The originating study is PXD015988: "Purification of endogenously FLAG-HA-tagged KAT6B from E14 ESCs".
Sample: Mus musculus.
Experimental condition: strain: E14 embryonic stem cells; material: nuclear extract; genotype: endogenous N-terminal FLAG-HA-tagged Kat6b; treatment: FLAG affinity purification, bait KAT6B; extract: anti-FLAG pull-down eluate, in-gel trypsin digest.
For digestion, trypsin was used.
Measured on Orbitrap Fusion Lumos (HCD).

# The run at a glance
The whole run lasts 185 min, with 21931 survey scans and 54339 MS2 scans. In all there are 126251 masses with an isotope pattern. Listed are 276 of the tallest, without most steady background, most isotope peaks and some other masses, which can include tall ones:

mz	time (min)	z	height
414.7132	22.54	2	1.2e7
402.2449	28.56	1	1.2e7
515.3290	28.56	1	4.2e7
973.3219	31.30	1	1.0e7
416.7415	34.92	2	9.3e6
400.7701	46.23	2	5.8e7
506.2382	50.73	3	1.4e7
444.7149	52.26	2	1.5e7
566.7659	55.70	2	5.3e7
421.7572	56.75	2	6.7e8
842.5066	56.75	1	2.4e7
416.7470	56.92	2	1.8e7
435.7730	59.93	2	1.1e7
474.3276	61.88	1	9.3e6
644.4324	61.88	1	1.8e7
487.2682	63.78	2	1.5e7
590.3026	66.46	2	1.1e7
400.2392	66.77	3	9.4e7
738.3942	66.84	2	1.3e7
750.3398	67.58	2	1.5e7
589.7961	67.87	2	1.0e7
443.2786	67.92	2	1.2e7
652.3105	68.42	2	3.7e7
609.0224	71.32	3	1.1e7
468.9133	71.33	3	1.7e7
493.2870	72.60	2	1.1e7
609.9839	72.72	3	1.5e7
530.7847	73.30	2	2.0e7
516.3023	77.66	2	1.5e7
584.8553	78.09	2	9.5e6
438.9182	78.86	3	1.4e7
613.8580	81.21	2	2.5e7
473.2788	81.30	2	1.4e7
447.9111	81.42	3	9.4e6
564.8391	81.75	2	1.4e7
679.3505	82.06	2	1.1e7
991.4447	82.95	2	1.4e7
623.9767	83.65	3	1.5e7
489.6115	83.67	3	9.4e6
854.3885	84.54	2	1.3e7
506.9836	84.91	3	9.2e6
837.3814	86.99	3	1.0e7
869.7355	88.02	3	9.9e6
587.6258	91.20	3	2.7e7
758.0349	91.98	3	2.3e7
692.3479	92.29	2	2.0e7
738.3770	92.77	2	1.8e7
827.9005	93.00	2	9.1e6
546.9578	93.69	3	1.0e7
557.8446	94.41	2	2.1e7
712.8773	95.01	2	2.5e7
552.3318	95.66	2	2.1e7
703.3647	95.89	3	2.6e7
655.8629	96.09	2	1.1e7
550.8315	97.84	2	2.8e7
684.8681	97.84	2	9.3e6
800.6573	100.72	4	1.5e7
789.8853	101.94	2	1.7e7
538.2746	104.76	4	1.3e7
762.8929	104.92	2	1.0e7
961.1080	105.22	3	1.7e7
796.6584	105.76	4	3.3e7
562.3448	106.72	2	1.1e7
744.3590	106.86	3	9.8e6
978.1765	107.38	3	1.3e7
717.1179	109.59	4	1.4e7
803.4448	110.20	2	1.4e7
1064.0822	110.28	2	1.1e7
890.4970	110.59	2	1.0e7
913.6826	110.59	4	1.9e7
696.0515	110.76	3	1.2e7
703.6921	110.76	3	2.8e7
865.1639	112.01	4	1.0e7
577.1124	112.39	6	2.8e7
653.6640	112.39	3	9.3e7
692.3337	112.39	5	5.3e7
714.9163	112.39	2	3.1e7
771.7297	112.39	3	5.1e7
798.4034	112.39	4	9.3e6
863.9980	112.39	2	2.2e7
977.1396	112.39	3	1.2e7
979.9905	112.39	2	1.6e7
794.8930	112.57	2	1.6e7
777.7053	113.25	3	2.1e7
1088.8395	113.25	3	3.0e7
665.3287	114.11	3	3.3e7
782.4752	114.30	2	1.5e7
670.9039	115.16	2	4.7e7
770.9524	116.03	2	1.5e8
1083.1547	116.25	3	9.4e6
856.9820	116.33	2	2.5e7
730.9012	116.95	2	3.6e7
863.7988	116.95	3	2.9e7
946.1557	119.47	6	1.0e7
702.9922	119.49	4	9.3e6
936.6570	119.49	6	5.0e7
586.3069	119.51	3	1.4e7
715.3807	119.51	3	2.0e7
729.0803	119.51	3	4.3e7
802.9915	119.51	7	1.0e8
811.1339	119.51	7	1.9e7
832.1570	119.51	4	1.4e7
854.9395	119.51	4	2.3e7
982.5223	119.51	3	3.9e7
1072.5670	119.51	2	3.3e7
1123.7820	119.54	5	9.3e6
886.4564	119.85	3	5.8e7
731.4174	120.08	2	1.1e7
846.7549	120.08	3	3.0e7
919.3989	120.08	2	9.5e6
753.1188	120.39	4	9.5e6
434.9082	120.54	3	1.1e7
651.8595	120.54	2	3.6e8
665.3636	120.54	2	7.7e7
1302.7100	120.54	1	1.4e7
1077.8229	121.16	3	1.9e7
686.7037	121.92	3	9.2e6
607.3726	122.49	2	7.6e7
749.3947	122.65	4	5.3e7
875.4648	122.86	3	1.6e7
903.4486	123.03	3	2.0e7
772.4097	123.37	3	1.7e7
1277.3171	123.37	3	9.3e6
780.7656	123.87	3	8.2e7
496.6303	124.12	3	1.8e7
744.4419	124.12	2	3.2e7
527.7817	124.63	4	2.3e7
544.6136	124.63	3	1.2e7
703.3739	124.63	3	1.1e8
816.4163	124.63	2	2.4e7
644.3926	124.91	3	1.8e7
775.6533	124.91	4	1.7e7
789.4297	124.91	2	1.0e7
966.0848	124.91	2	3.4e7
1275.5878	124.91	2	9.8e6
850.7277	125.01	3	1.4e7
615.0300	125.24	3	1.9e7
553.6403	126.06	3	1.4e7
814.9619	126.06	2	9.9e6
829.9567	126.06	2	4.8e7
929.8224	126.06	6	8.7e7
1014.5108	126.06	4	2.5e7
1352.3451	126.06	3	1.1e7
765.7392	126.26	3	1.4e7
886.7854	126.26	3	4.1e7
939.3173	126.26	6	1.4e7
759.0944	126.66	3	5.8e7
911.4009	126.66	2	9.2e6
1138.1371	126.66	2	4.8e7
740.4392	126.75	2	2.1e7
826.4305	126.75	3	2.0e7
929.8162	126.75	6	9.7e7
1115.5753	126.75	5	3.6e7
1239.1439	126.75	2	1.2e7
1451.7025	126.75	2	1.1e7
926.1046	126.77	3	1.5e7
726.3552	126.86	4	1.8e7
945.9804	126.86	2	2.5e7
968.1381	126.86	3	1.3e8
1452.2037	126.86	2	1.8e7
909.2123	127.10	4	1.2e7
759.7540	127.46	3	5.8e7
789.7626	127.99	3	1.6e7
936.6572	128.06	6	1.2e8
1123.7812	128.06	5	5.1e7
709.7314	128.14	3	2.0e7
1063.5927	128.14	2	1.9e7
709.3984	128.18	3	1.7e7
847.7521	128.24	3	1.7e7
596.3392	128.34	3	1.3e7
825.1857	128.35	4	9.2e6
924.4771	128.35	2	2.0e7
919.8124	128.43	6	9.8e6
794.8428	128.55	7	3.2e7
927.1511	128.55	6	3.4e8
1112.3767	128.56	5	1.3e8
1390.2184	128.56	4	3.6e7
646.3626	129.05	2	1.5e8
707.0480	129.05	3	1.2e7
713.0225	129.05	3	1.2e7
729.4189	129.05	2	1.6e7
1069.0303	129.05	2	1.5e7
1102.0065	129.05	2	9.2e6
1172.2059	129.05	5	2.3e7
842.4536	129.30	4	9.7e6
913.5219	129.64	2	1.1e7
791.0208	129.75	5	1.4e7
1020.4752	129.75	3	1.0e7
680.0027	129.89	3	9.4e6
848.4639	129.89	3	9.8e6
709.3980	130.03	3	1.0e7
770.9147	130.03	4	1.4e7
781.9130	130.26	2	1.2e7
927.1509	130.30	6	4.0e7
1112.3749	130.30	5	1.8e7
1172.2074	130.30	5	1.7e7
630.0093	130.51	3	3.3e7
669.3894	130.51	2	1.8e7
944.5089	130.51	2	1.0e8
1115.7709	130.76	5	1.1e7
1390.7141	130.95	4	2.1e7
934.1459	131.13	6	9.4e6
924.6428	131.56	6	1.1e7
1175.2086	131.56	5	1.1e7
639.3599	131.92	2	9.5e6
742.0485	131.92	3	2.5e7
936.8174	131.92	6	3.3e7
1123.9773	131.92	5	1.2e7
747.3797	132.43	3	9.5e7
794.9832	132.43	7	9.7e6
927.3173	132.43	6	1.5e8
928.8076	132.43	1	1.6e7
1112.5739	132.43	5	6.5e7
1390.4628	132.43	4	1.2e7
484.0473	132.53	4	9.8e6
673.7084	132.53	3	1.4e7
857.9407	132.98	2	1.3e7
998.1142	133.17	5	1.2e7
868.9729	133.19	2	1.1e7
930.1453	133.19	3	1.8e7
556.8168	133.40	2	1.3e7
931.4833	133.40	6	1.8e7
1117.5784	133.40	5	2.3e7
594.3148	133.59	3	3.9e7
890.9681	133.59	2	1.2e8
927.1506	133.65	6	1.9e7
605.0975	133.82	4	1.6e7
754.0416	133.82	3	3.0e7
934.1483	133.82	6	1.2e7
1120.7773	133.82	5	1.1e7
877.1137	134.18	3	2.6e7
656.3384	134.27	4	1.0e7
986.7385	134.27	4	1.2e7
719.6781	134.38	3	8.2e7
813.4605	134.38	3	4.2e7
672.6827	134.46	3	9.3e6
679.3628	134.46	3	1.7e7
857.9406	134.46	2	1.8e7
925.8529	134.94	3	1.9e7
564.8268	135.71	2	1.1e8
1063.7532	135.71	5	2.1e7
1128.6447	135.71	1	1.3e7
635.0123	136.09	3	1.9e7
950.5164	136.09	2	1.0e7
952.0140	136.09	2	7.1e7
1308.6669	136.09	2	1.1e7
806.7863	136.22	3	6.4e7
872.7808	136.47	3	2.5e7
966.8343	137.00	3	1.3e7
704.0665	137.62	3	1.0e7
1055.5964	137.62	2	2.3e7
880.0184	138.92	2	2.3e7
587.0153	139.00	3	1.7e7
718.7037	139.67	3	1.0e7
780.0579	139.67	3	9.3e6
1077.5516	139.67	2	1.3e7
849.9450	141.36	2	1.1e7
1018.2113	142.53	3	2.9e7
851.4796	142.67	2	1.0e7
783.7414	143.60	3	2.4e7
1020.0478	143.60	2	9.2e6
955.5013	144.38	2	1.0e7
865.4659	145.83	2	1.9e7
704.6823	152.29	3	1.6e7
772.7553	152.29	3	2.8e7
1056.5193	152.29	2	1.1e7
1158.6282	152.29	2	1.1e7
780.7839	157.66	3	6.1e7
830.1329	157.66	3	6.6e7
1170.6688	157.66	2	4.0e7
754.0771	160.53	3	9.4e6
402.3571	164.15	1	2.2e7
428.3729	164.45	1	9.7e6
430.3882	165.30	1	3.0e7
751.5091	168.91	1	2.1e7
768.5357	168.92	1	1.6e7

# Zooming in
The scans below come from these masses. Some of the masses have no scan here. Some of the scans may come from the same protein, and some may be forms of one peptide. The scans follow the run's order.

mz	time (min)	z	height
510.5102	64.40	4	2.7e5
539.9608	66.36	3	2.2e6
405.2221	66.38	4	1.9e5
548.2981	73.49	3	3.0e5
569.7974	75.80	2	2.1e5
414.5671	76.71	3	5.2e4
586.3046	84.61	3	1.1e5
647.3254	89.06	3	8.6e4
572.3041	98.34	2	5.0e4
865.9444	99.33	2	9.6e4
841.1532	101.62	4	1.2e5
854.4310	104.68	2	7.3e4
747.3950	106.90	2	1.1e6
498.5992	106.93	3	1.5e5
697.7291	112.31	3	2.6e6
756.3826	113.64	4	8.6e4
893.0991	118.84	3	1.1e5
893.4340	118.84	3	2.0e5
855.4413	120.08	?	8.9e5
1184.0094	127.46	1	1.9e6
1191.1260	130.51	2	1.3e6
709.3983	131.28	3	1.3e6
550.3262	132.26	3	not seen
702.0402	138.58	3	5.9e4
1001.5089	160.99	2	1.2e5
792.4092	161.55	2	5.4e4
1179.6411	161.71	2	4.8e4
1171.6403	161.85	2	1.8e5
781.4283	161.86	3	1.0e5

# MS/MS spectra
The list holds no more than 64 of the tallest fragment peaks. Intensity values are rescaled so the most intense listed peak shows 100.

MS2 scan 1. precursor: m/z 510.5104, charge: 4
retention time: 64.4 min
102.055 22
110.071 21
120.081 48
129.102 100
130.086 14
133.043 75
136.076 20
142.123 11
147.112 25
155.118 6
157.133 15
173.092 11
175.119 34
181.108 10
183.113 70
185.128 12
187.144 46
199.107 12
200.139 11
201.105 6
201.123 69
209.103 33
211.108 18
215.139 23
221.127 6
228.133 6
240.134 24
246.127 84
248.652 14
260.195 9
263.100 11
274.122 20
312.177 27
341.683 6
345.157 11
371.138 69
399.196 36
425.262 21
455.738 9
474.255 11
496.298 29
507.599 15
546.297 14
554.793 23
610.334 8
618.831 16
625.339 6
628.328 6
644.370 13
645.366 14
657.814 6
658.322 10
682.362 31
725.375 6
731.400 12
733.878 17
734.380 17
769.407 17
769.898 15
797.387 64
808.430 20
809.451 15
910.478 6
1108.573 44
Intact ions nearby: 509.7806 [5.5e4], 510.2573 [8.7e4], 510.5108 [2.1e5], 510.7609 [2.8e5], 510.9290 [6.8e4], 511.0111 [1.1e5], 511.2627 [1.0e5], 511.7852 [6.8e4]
Ions assigned: 175.119 is y1; 312.177 is y2; 425.262 is y3; 496.298 is y4; 248.652 is y4++; 625.339 is y5; 682.362 is y6; 341.683 is y6++; 797.387 is y7; 399.196 is y7++; 910.478 is y8; 455.738 is y8++; 1108.573 is y10; 554.793 is y10++; 618.831 is y11++; 733.878 is y13++; 769.407 is y14++; 725.375 is y13-NH3++; 211.108 is b2-H2O; 371.138 is b3-H2O; 102.055 is a1; 201.123 is a2; 157.133 is int LA-CO; 173.092 is int AT; 185.128 is int LA; 187.144 is int TI-CO; 199.107 is int PT; 215.139 is int TI; 246.127 is int C(+57.02)L-CO; 274.122 is int C(+57.02)L; 345.157 is int C(+57.02)LA; 110.071 is imm(H); 133.043 is imm(C(cam)); 734.380 is y13++ isotope
Peptide matches:
#1 EVC(+57.02)LATEKPTIN(+0.98)GEAIHR, probability 99%

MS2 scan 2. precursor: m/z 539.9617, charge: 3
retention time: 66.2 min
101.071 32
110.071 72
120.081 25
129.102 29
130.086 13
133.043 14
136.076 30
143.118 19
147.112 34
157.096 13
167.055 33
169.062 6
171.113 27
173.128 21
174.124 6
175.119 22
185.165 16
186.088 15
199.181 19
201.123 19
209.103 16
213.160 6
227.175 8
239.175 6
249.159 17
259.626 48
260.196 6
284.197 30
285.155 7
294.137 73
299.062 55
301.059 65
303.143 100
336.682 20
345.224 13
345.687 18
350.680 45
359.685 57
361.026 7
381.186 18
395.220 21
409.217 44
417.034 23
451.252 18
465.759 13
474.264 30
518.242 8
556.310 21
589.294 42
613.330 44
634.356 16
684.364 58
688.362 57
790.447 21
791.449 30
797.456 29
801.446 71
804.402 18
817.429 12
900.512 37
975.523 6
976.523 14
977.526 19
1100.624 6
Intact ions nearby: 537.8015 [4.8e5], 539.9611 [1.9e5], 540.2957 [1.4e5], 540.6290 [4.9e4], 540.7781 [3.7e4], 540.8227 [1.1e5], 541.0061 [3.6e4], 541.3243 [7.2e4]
Ions assigned: 175.119 is y1; 345.224 is y3; 474.264 is y4; 589.294 is y5; 688.362 is y6; 801.446 is y7; 900.512 is y8; 1100.624 is y10; 209.103 is b2; 381.186 is b4; 518.242 is b5; 259.626 is b5++; 303.143 is b6++; 359.685 is b7++; 817.429 is b8; 409.217 is b8++; 465.759 is b9++; 294.137 is b6-H2O++; 350.680 is b7-H2O++; 143.118 is int LG-CO; 171.113 is int LG; 173.128 is int SL-CO; 185.165 is int LV-CO; 201.123 is int SL; 213.160 is int LV; 110.071 is imm(H)
Peptide matches:
#1 HATAHSLVLVDELGR, probability 99%

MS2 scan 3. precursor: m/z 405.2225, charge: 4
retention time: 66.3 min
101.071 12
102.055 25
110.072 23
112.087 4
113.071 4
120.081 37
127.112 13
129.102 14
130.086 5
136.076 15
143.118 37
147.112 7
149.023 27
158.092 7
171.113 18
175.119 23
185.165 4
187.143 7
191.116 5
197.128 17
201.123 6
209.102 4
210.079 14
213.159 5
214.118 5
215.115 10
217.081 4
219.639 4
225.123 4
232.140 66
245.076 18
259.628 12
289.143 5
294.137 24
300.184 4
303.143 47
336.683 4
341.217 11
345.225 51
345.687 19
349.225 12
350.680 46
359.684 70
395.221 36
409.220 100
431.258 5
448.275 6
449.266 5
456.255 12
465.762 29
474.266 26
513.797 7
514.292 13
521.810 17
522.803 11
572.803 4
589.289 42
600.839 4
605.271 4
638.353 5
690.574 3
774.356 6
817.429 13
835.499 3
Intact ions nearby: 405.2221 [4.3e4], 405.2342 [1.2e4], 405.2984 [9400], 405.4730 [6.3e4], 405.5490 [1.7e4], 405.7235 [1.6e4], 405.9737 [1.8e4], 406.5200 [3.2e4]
The same neutral mass as scan 2, in a different charge state and at about the same time. Recurring here: that scan's b7++, b8, b8++, b9++, y1, y3, y4 and y5.
Ions assigned: 175.119 is y1; 232.140 is y2; 345.225 is y3; 474.266 is y4; 589.289 is y5; 209.102 is b2; 259.628 is b5++; 605.271 is b6; 303.143 is b6++; 359.684 is b7++; 817.429 is b8; 409.220 is b8++; 465.762 is b9++; 572.803 is b11++; 158.092 is y1-NH3; 215.115 is y2-NH3; 456.255 is y4-H2O; 294.137 is b6-H2O++; 350.680 is b7-H2O++; 143.118 is int LG-CO; 171.113 is int LG; 185.165 is int LV-CO; 201.123 is int SL; 213.159 is int LV; 217.081 is int DE-CO; 245.076 is int DE; 102.055 is imm(E); 110.072 is imm(H); 112.087 is imm(R-NH3)
Peptide matches:
#1 HATAHSLVLVDELGR, probability 99%

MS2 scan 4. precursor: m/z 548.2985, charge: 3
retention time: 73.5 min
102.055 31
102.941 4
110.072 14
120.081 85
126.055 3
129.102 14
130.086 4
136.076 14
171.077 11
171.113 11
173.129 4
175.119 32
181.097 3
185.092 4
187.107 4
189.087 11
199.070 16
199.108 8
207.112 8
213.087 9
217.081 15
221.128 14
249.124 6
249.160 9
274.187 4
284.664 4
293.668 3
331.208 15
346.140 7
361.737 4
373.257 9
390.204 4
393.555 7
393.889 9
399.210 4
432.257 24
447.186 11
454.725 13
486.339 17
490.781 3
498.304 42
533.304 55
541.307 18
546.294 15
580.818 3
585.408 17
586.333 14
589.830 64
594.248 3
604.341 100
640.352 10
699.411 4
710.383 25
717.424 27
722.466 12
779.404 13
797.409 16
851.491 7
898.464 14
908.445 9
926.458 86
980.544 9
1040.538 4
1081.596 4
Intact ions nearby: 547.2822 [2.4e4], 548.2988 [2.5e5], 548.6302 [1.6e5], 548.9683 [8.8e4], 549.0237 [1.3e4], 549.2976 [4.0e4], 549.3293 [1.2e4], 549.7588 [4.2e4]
Ions assigned: 175.119 is y1; 274.187 is y2; 331.208 is y3; 432.257 is y4; 533.304 is y5; 604.341 is y6; 717.424 is y7; 498.304 is b4; 710.383 is b6; 797.409 is b7; 399.210 is b7++; 926.458 is b8; 586.333 is y6-H2O; 293.668 is y6-H2O++; 699.411 is y7-H2O; 779.404 is b7-H2O; 390.204 is b7-H2O++; 908.445 is b8-H2O; 454.725 is b8-H2O++; 898.464 is a8; 185.092 is int DP-CO; 213.087 is int DP; 102.055 is imm(E)
Peptide matches:
#1 LRLDPDSEIATTGVR, probability 99%
Probably mixed in: ESFTPTEEHVLVVR (3+, m/z 548.29): 217.081 is b2; 373.257 is y3; 486.339 is y4; 585.408 is y5; 722.466 is y6; 1081.596 is y9

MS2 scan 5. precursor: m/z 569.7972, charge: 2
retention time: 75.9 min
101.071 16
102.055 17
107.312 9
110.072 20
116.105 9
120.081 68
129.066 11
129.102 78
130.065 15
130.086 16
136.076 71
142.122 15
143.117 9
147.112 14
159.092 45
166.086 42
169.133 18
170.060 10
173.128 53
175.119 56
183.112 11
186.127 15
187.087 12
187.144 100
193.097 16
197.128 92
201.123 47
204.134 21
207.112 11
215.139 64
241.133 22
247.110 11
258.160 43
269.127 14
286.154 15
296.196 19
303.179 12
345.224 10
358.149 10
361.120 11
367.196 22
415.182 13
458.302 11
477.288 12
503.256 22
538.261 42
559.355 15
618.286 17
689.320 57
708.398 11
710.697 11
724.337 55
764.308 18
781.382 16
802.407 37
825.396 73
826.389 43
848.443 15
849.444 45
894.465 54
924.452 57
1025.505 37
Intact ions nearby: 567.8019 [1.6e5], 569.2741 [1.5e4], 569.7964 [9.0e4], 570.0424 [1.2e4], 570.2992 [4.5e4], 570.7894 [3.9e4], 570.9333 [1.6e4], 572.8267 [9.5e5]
Ions assigned: 147.112 is y1; 204.134 is y2; 367.196 is y3; 538.261 is y5; 724.337 is y6; 825.396 is y7; 924.452 is y8; 1025.505 is y9; 215.139 is b2; 129.102 is y1-H2O; 130.086 is y1-NH3; 197.128 is b2-H2O; 296.196 is b3-H2O; 187.144 is a2; 358.149 is int WGN; 136.076 is imm(Y); 159.092 is imm(W)
Peptide matches:
#1 ITVTWGNYGK, probability 99%

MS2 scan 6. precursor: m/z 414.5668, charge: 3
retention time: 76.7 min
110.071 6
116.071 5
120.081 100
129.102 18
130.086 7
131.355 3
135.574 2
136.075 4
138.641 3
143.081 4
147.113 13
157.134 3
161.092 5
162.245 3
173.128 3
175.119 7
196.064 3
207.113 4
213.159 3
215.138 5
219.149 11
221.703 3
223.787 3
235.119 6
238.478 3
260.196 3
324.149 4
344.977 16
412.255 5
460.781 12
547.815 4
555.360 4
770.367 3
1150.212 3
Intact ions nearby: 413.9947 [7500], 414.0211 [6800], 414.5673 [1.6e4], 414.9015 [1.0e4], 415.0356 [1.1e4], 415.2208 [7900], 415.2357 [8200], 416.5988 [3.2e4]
Ions assigned: 147.113 is y1; 260.196 is y2; 412.255 is y7++; 460.781 is y8++; 547.815 is y10++; 129.102 is y1-H2O; 130.086 is y1-NH3; 207.113 is a2; 235.119 is int PH; 110.071 is imm(H); 120.081 is imm(F)
Peptide matches:
#1 FSSPHLLEALK, probability 99%

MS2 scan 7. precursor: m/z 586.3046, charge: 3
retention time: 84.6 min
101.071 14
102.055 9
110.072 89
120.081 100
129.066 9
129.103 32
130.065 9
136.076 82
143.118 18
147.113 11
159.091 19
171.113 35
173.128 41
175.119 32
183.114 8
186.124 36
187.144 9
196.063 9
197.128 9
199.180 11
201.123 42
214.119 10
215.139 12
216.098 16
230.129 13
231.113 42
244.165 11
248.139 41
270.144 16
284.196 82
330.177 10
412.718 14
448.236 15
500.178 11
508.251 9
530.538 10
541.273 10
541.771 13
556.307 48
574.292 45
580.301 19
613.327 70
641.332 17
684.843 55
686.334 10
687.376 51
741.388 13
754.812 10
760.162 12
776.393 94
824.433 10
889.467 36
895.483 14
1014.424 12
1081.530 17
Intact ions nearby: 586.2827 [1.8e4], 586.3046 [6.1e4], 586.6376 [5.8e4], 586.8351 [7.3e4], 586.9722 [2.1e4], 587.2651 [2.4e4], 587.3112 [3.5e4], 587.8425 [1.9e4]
Ions assigned: 175.119 is y1; 574.292 is y5; 687.376 is y6; 824.433 is y7; 412.718 is y7++; 895.483 is y8; 448.236 is y8++; 1081.530 is y10; 541.273 is y10++; 641.332 is y12++; 684.843 is y13++; 741.388 is y14++; 101.071 is a1; 248.139 is a2; 580.301 is p-H2O+++; 102.055 is imm(E); 110.072 is imm(H); 120.081 is imm(F); 541.771 is y10++ isotope
Peptide matches:
#1 QFISSLADAHIEVGNR, probability 99%

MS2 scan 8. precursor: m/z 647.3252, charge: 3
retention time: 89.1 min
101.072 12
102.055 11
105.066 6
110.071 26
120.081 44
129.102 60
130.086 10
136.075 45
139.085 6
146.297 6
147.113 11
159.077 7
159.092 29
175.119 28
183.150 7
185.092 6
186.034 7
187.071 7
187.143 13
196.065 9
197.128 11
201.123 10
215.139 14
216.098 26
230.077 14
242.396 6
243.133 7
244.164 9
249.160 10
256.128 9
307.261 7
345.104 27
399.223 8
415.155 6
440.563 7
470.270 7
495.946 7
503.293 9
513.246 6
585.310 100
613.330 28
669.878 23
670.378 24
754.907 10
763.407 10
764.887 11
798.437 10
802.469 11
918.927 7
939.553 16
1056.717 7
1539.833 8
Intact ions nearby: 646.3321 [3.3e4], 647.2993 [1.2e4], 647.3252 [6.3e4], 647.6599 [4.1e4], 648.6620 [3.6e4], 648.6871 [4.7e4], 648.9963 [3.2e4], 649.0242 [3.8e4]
Ions assigned: 175.119 is y1; 503.293 is y4; 802.469 is y7; 470.270 is y8++; 613.330 is y11++; 669.878 is y12++; 798.437 is y14++; 230.077 is b2; 345.104 is b3; 101.072 is imm(Q); 110.071 is imm(H); 159.092 is imm(W); 670.378 is y12++ isotope
Peptide matches:
#1 NDDAWLASQHSLVSQLR, probability 99%

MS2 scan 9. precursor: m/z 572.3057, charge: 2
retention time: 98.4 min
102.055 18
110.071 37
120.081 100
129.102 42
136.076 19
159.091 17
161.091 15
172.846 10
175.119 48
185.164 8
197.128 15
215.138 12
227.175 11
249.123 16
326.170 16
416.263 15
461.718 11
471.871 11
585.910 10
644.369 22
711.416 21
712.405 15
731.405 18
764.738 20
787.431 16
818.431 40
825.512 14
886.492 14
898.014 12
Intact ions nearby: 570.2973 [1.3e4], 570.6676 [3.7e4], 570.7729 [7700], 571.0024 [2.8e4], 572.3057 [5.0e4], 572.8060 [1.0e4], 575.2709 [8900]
Ions assigned: 175.119 is y1; 416.263 is y3; 644.369 is y5; 731.405 is y6; 818.431 is y7; 326.170 is b3; 197.128 is a2
Peptide matches:
#1 (-17.03)-QLTSSDLLQR, probability 99%

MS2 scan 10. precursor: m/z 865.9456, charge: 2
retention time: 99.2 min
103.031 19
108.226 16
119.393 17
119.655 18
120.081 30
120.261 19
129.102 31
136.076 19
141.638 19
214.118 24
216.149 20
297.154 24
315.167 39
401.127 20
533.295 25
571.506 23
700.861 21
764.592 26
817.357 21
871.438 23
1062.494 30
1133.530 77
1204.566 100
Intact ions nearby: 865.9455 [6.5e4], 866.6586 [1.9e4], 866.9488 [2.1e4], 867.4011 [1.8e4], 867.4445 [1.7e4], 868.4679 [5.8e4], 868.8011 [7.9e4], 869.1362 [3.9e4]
Ions assigned: 1062.494 is y9; 1133.530 is y10; 1204.566 is y11; 214.118 is b2; 315.167 is b3; 297.154 is b3-H2O
Peptide matches:
#1 VNTLVAAANSLDNLC(+57.02)R, probability 90%

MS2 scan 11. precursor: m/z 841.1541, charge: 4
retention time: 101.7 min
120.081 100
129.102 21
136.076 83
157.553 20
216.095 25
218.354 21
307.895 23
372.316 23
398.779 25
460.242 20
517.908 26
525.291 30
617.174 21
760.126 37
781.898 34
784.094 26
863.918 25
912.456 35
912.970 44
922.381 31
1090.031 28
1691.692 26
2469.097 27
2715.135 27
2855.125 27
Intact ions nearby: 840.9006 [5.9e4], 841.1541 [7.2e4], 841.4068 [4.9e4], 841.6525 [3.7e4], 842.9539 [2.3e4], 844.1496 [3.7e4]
Ions assigned: 460.242 is y4; 922.381 is y8; 525.291 is b4; 912.456 is b15++; 1090.031 is b18++; 120.081 is imm(F); 136.076 is imm(Y)
Peptide matches:
#1 RRPDHPEFNPTTLYVPEEFLNSC(+57.02)TPGMR picked at isotope +1, probability 60%
#2 other, probability 40%

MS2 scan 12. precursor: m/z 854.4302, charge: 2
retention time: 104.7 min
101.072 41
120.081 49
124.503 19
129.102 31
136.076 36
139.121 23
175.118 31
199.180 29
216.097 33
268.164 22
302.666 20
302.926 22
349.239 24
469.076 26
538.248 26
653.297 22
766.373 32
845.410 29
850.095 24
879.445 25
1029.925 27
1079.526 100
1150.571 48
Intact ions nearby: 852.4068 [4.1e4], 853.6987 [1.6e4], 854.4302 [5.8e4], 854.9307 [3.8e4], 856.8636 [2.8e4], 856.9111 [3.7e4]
Ions assigned: 175.118 is y1; 653.297 is y5; 766.373 is y6; 879.445 is y7; 1079.526 is y9; 1150.571 is y10; 216.097 is b2; 101.072 is a1; 845.410 is p-H2O++; 120.081 is imm(F)
Peptide matches:
#1 QSTLQAAELIDSEFR, probability 99%

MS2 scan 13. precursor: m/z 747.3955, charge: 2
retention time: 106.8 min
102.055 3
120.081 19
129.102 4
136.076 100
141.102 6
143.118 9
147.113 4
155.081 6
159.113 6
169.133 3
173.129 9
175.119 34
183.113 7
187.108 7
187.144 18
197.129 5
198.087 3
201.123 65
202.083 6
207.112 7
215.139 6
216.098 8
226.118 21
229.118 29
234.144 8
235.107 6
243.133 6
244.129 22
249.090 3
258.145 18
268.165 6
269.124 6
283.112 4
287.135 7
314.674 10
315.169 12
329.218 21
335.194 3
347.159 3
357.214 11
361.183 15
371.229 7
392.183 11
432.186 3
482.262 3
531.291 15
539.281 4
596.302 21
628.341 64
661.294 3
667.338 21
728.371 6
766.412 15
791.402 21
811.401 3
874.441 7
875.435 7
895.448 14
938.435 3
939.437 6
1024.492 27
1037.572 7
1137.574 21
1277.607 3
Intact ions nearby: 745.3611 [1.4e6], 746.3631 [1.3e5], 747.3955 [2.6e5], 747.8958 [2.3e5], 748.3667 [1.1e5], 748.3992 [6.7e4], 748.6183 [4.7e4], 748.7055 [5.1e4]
Ions assigned: 147.113 is y1; 234.144 is y2; 335.194 is y3; 482.262 is y4; 539.281 is y5; 596.302 is y6; 667.338 is y7; 766.412 is y8; 895.448 is y9; 1024.492 is y10; 1137.574 is y11; 187.108 is b2; 244.129 is b3; 357.214 is b4; 728.371 is b7; 129.102 is y1-H2O; 226.118 is b3-H2O; 159.113 is a2; 329.218 is a4; 258.145 is int SGL; 371.229 is int SGLL; 102.055 is imm(E); 120.081 is imm(F)
Peptide matches:
#1 VSGLLEEVAGGFTSK, probability 99%

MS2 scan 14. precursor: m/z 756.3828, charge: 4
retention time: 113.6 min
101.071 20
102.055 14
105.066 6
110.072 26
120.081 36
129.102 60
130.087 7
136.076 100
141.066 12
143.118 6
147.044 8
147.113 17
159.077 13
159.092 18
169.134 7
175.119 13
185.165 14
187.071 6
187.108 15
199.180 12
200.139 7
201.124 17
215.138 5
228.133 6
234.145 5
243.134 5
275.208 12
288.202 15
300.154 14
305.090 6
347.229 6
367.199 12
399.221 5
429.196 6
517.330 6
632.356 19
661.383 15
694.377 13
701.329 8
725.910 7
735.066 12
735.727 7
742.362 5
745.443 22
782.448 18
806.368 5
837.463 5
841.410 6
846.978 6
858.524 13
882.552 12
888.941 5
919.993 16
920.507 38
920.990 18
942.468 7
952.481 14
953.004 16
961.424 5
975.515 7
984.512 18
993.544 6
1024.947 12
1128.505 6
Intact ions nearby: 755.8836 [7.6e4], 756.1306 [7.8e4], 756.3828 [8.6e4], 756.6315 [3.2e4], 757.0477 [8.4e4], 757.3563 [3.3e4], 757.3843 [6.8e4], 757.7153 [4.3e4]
Ions assigned: 147.113 is y1; 234.145 is y2; 347.229 is y3; 517.330 is y5; 632.356 is y6; 745.443 is y7; 858.524 is y8; 1024.947 is b17++; 129.102 is y1-H2O; 130.087 is y1-NH3; 105.066 is b2-NH3++; 399.221 is int IIDG; 101.071 is imm(Q); 136.076 is imm(Y); 159.092 is imm(W)
Peptide matches:
#1 KPTWMC(+57.02)PVC(+57.02)DKPAAYDQLIIDGLLSK picked at isotope +3, probability 90%

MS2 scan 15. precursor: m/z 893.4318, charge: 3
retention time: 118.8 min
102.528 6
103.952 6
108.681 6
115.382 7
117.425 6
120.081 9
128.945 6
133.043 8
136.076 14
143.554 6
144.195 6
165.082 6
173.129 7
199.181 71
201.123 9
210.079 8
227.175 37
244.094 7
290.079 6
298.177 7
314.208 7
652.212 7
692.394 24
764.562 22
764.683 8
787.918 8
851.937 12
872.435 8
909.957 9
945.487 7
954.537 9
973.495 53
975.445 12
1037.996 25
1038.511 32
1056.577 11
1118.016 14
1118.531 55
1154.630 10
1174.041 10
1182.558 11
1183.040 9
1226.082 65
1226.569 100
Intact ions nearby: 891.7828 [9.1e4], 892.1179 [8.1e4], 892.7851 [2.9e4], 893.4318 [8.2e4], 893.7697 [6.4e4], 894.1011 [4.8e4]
Ions assigned: no ion series assigned
Peptide matches: unidentified

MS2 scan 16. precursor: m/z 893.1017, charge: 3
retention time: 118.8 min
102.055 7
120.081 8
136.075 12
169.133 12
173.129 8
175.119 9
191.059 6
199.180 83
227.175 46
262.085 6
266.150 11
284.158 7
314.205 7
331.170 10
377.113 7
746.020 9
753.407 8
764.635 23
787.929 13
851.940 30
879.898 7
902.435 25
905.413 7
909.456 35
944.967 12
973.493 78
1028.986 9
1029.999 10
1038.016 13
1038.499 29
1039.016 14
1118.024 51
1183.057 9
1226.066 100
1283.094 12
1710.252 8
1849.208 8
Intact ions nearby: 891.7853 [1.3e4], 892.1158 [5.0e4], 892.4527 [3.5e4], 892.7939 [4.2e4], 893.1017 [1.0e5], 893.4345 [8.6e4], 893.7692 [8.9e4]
Ions assigned: 175.119 is y1; 851.940 is y14++; 909.456 is y15++; 944.967 is y16++; 973.493 is y17++; 1038.016 is y18++; 1118.024 is y19++; 1226.066 is y21++; 227.175 is b2; 314.205 is b3; 199.180 is a2; 377.113 is int SEC(+57.02); 102.055 is imm(E); 120.081 is imm(F)
Peptide matches:
#1 ILSEC(+57.02)EGADEIEFLAEGSWRPIR, probability 90%

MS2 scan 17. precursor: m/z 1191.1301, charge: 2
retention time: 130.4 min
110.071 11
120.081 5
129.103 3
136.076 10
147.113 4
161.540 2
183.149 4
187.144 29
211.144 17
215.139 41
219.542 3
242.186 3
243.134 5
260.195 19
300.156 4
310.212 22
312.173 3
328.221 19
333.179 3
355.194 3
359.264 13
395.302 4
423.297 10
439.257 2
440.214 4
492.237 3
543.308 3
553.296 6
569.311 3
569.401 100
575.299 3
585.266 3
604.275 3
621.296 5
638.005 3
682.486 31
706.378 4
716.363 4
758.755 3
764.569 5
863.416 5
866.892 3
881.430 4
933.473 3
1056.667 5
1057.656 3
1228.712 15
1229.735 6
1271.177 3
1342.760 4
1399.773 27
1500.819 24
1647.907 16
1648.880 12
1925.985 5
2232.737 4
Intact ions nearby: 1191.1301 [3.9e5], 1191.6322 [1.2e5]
Ions assigned: 147.113 is y1; 260.195 is y2; 359.264 is y3; 569.401 is y5; 682.486 is y6; 1056.667 is y10; 1228.712 is y12; 1342.760 is y13; 1399.773 is y14; 1500.819 is y15; 1647.907 is y16; 215.139 is b2; 328.221 is b3; 881.430 is b8; 129.103 is y1-H2O; 242.186 is y2-H2O; 310.212 is b3-H2O; 439.257 is b4-H2O; 553.296 is b6-H2O; 716.363 is b7-H2O; 863.416 is b8-H2O; 187.144 is a2; 183.149 is int LP-CO; 211.144 is int LP; 243.134 is int LE; 300.156 is int LEG; 423.297 is int VLPL; 120.081 is imm(F); 136.076 is imm(Y)
Peptide matches:
#1 TLLEGGYFTGNGDSSTVLPLVLK, probability 99%

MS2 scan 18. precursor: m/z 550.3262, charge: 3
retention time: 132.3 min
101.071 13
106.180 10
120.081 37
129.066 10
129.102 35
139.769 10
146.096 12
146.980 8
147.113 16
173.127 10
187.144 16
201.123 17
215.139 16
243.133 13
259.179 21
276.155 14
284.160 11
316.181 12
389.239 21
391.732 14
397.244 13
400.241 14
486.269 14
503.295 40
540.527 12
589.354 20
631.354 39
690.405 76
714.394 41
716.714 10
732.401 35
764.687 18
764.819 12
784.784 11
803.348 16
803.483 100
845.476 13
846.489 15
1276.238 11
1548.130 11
Ions assigned: 147.113 is y1; 276.155 is y2; 389.239 is y3; 589.354 is y5; 690.405 is y6; 803.483 is y7; 503.295 is b4; 631.354 is b5; 316.181 is b5++; 732.401 is b6; 129.102 is y1-H2O; 486.269 is b4-NH3; 714.394 is b6-H2O; 173.127 is int SL-CO; 187.144 is int TI-CO; 201.123 is int SL; 215.139 is int TI; 243.133 is int IE; 101.071 is imm(Q); 120.081 is imm(F)
Peptide matches:
#1 KNFIQTILTSLIEK picked at isotope +1, probability 99%

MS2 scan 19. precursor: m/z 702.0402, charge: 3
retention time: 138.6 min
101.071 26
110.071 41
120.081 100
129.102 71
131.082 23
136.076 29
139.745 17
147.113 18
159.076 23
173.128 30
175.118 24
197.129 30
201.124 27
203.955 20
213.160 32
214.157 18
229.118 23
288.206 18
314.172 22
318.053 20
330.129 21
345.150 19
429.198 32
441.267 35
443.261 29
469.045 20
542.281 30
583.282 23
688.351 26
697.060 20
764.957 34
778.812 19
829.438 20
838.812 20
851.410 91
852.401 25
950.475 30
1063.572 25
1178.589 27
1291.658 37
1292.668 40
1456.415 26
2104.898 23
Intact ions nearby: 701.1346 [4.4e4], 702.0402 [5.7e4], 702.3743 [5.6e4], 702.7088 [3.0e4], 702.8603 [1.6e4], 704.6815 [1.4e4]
Ions assigned: 175.118 is y1; 688.351 is y5; 851.410 is y6; 950.475 is y7; 1063.572 is y8; 1178.589 is y9; 1291.658 is y10; 159.076 is b2; 131.082 is a2; 314.172 is int DVV; 330.129 is int DDV; 429.198 is int DDVV; 441.267 is int VLLD; 101.071 is imm(Q); 110.071 is imm(H); 120.081 is imm(F); 136.076 is imm(Y); 1292.668 is y10 isotope
Peptide matches:
#1 ASLDDVVLLDIVYTQFHR, probability 90%

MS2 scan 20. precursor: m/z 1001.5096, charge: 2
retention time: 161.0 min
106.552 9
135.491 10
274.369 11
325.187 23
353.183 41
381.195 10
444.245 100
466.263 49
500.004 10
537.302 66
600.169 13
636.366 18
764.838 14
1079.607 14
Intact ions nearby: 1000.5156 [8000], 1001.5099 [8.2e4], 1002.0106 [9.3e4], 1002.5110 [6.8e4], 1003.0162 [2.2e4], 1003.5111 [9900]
Ions assigned: 444.245 is y4; 353.183 is b4; 466.263 is b5; 537.302 is b6; 636.366 is b7; 1079.607 is b11; 325.187 is a4
Peptide matches:
#1 (-17.03)-QAGLLAVMAQLGC(+57.02)YVPAEK, probability 90%

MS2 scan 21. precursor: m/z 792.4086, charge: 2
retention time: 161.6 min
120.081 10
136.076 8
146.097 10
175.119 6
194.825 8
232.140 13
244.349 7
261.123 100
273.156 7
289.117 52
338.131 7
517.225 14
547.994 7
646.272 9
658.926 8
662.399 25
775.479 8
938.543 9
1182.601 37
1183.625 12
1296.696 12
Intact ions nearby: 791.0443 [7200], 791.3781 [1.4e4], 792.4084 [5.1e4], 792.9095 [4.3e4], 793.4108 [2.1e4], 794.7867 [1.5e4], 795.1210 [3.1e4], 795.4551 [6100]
Ions assigned: 175.119 is y1; 232.140 is y2; 662.399 is y6; 775.479 is y7; 938.543 is y8; 1182.601 is y10; 289.117 is b2; 517.225 is b4; 646.272 is b5; 261.123 is a2; 120.081 is imm(F); 136.076 is imm(Y)
Peptide matches:
#1 (+26.02)-DFLDEYIFLAVGR, probability 85%
#2 other, probability 15%

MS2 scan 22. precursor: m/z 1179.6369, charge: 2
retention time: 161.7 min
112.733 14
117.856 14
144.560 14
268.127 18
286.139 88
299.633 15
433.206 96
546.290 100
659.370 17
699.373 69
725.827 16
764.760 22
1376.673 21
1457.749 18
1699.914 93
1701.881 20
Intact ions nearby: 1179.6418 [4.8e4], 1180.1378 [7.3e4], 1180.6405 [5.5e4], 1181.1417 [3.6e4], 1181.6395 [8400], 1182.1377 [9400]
Ions assigned: 699.373 is y7; 1376.673 is y13; 286.139 is b3; 433.206 is b4; 546.290 is b5; 659.370 is b6; 268.127 is b3-H2O
Peptide matches:
#1 (+42.01)-TAAFLLPILSQIYADGPGEALR, probability 40%
#2 other, probability 60%

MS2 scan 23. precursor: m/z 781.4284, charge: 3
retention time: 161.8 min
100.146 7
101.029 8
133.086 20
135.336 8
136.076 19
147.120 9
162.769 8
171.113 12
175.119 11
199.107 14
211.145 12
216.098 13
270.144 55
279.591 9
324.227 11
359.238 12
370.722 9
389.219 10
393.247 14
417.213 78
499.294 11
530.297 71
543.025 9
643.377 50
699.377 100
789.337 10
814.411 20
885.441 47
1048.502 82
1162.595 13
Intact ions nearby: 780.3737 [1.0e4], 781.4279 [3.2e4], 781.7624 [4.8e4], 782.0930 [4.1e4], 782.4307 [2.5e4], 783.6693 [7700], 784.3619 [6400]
Ions assigned: 175.119 is y1; 359.238 is y3; 699.377 is y7; 814.411 is y8; 885.441 is y9; 1048.502 is y10; 199.107 is b2; 270.144 is b3; 417.213 is b4; 530.297 is b5; 643.377 is b6; 171.113 is a2; 389.219 is a4; 211.145 is int LP; 216.098 is int SQ; 324.227 is int LLP; 136.076 is imm(Y)
Peptide matches:
#1 (+26.02)-TAAFLLPILSQIYADGPGEALR, probability 90%

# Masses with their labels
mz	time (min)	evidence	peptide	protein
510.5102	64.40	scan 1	EVC(+57.02)LATEKPTIN(+0.98)GEAIHR	Msh6
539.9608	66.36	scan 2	HATAHSLVLVDELGR	Msh6
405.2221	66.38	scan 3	HATAHSLVLVDELGR	Msh6
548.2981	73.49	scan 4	LRLDPDSEIATTGVR	Pias4
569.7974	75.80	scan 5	ITVTWGNYGK	Pias4
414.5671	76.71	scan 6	FSSPHLLEALK	Cenpn
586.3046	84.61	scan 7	QFISSLADAHIEVGNR	Btaf1
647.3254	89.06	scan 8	NDDAWLASQHSLVSQLR	Trrap
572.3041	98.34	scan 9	(-17.03)-QLTSSDLLQR	Pias4
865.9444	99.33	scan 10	VNTLVAAANSLDNLC(+57.02)R	Trrap
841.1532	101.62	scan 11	RRPDHPEFNPTTLYVPEEFLNSC(+57.02)TPGMR picked at isotope +1 (uncertain)	Msh6, if the peptide is right
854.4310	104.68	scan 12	QSTLQAAELIDSEFR	Btaf1
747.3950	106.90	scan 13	VSGLLEEVAGGFTSK	Msh6
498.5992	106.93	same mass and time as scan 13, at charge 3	VSGLLEEVAGGFTSK	Msh6
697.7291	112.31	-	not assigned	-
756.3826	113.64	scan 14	KPTWMC(+57.02)PVC(+57.02)DKPAAYDQLIIDGLLSK picked at isotope +3	Pias4
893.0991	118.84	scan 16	ILSEC(+57.02)EGADEIEFLAEGSWRPIR	Pias4
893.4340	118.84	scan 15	not assigned	-
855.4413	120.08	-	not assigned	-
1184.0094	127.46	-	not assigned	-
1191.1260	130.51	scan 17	TLLEGGYFTGNGDSSTVLPLVLK	Msh6
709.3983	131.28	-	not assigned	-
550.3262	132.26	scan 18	KNFIQTILTSLIEK picked at isotope +1	Trrap
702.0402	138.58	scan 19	ASLDDVVLLDIVYTQFHR	Cenpn
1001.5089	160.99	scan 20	(-17.03)-QAGLLAVMAQLGC(+57.02)YVPAEK	Msh6
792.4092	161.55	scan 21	(+26.02)-DFLDEYIFLAVGR	Ddx3x (or a close relative)
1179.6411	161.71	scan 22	(+42.01)-TAAFLLPILSQIYADGPGEALR (only a guess)	Ddx3x, if the peptide is right
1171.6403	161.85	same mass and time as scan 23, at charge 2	(+26.02)-TAAFLLPILSQIYADGPGEALR	Ddx3x
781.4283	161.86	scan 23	(+26.02)-TAAFLLPILSQIYADGPGEALR	Ddx3x

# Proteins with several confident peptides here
- Scans 1, 2, 3, 13, 17 and 20: 5 peptides of DNA mismatch repair protein Msh6 (Msh6, P54276). These scans cover residues 635-657, 868-882, 1144-1162, 1201-1215 and 1333-1350 of its 1358 residues. Scan 11 may belong here too.
- Scans 4, 5, 9, 14 and 16: 5 peptides of E3 SUMO-protein ligase PIAS4 (Pias4, Q9JM05). These scans cover residues 251-260, 271-280, 300-314 and 353-401 of its 507 residues.
- Scans 6 and 19: 2 peptides of Centromere protein N (Cenpn, Q9CZW2). These scans cover residues 61-78 and 295-305 of its 337 residues.
- Scans 7 and 12: 2 peptides of B-TFIID TATA-box binding protein associated factor 1 (Btaf1, E9QAE3). These scans cover residues 186-200 and 779-794 of its 1848 residues.
- Scans 8, 10 and 18: 3 peptides of Transformation/transcription domain-associated protein (Trrap, A0A1D5RLL4). These scans cover residues 1653-1669, 2344-2357 and 3835-3850 of its 3859 residues.
- Scans 21 and 23: 2 peptides of ATP-dependent RNA helicase DDX3X (Ddx3x, Q62167). These scans cover residues 231-252 and 395-407 of its 662 residues. 1 of the peptides could also come from a close relative. Scan 22 may belong here too.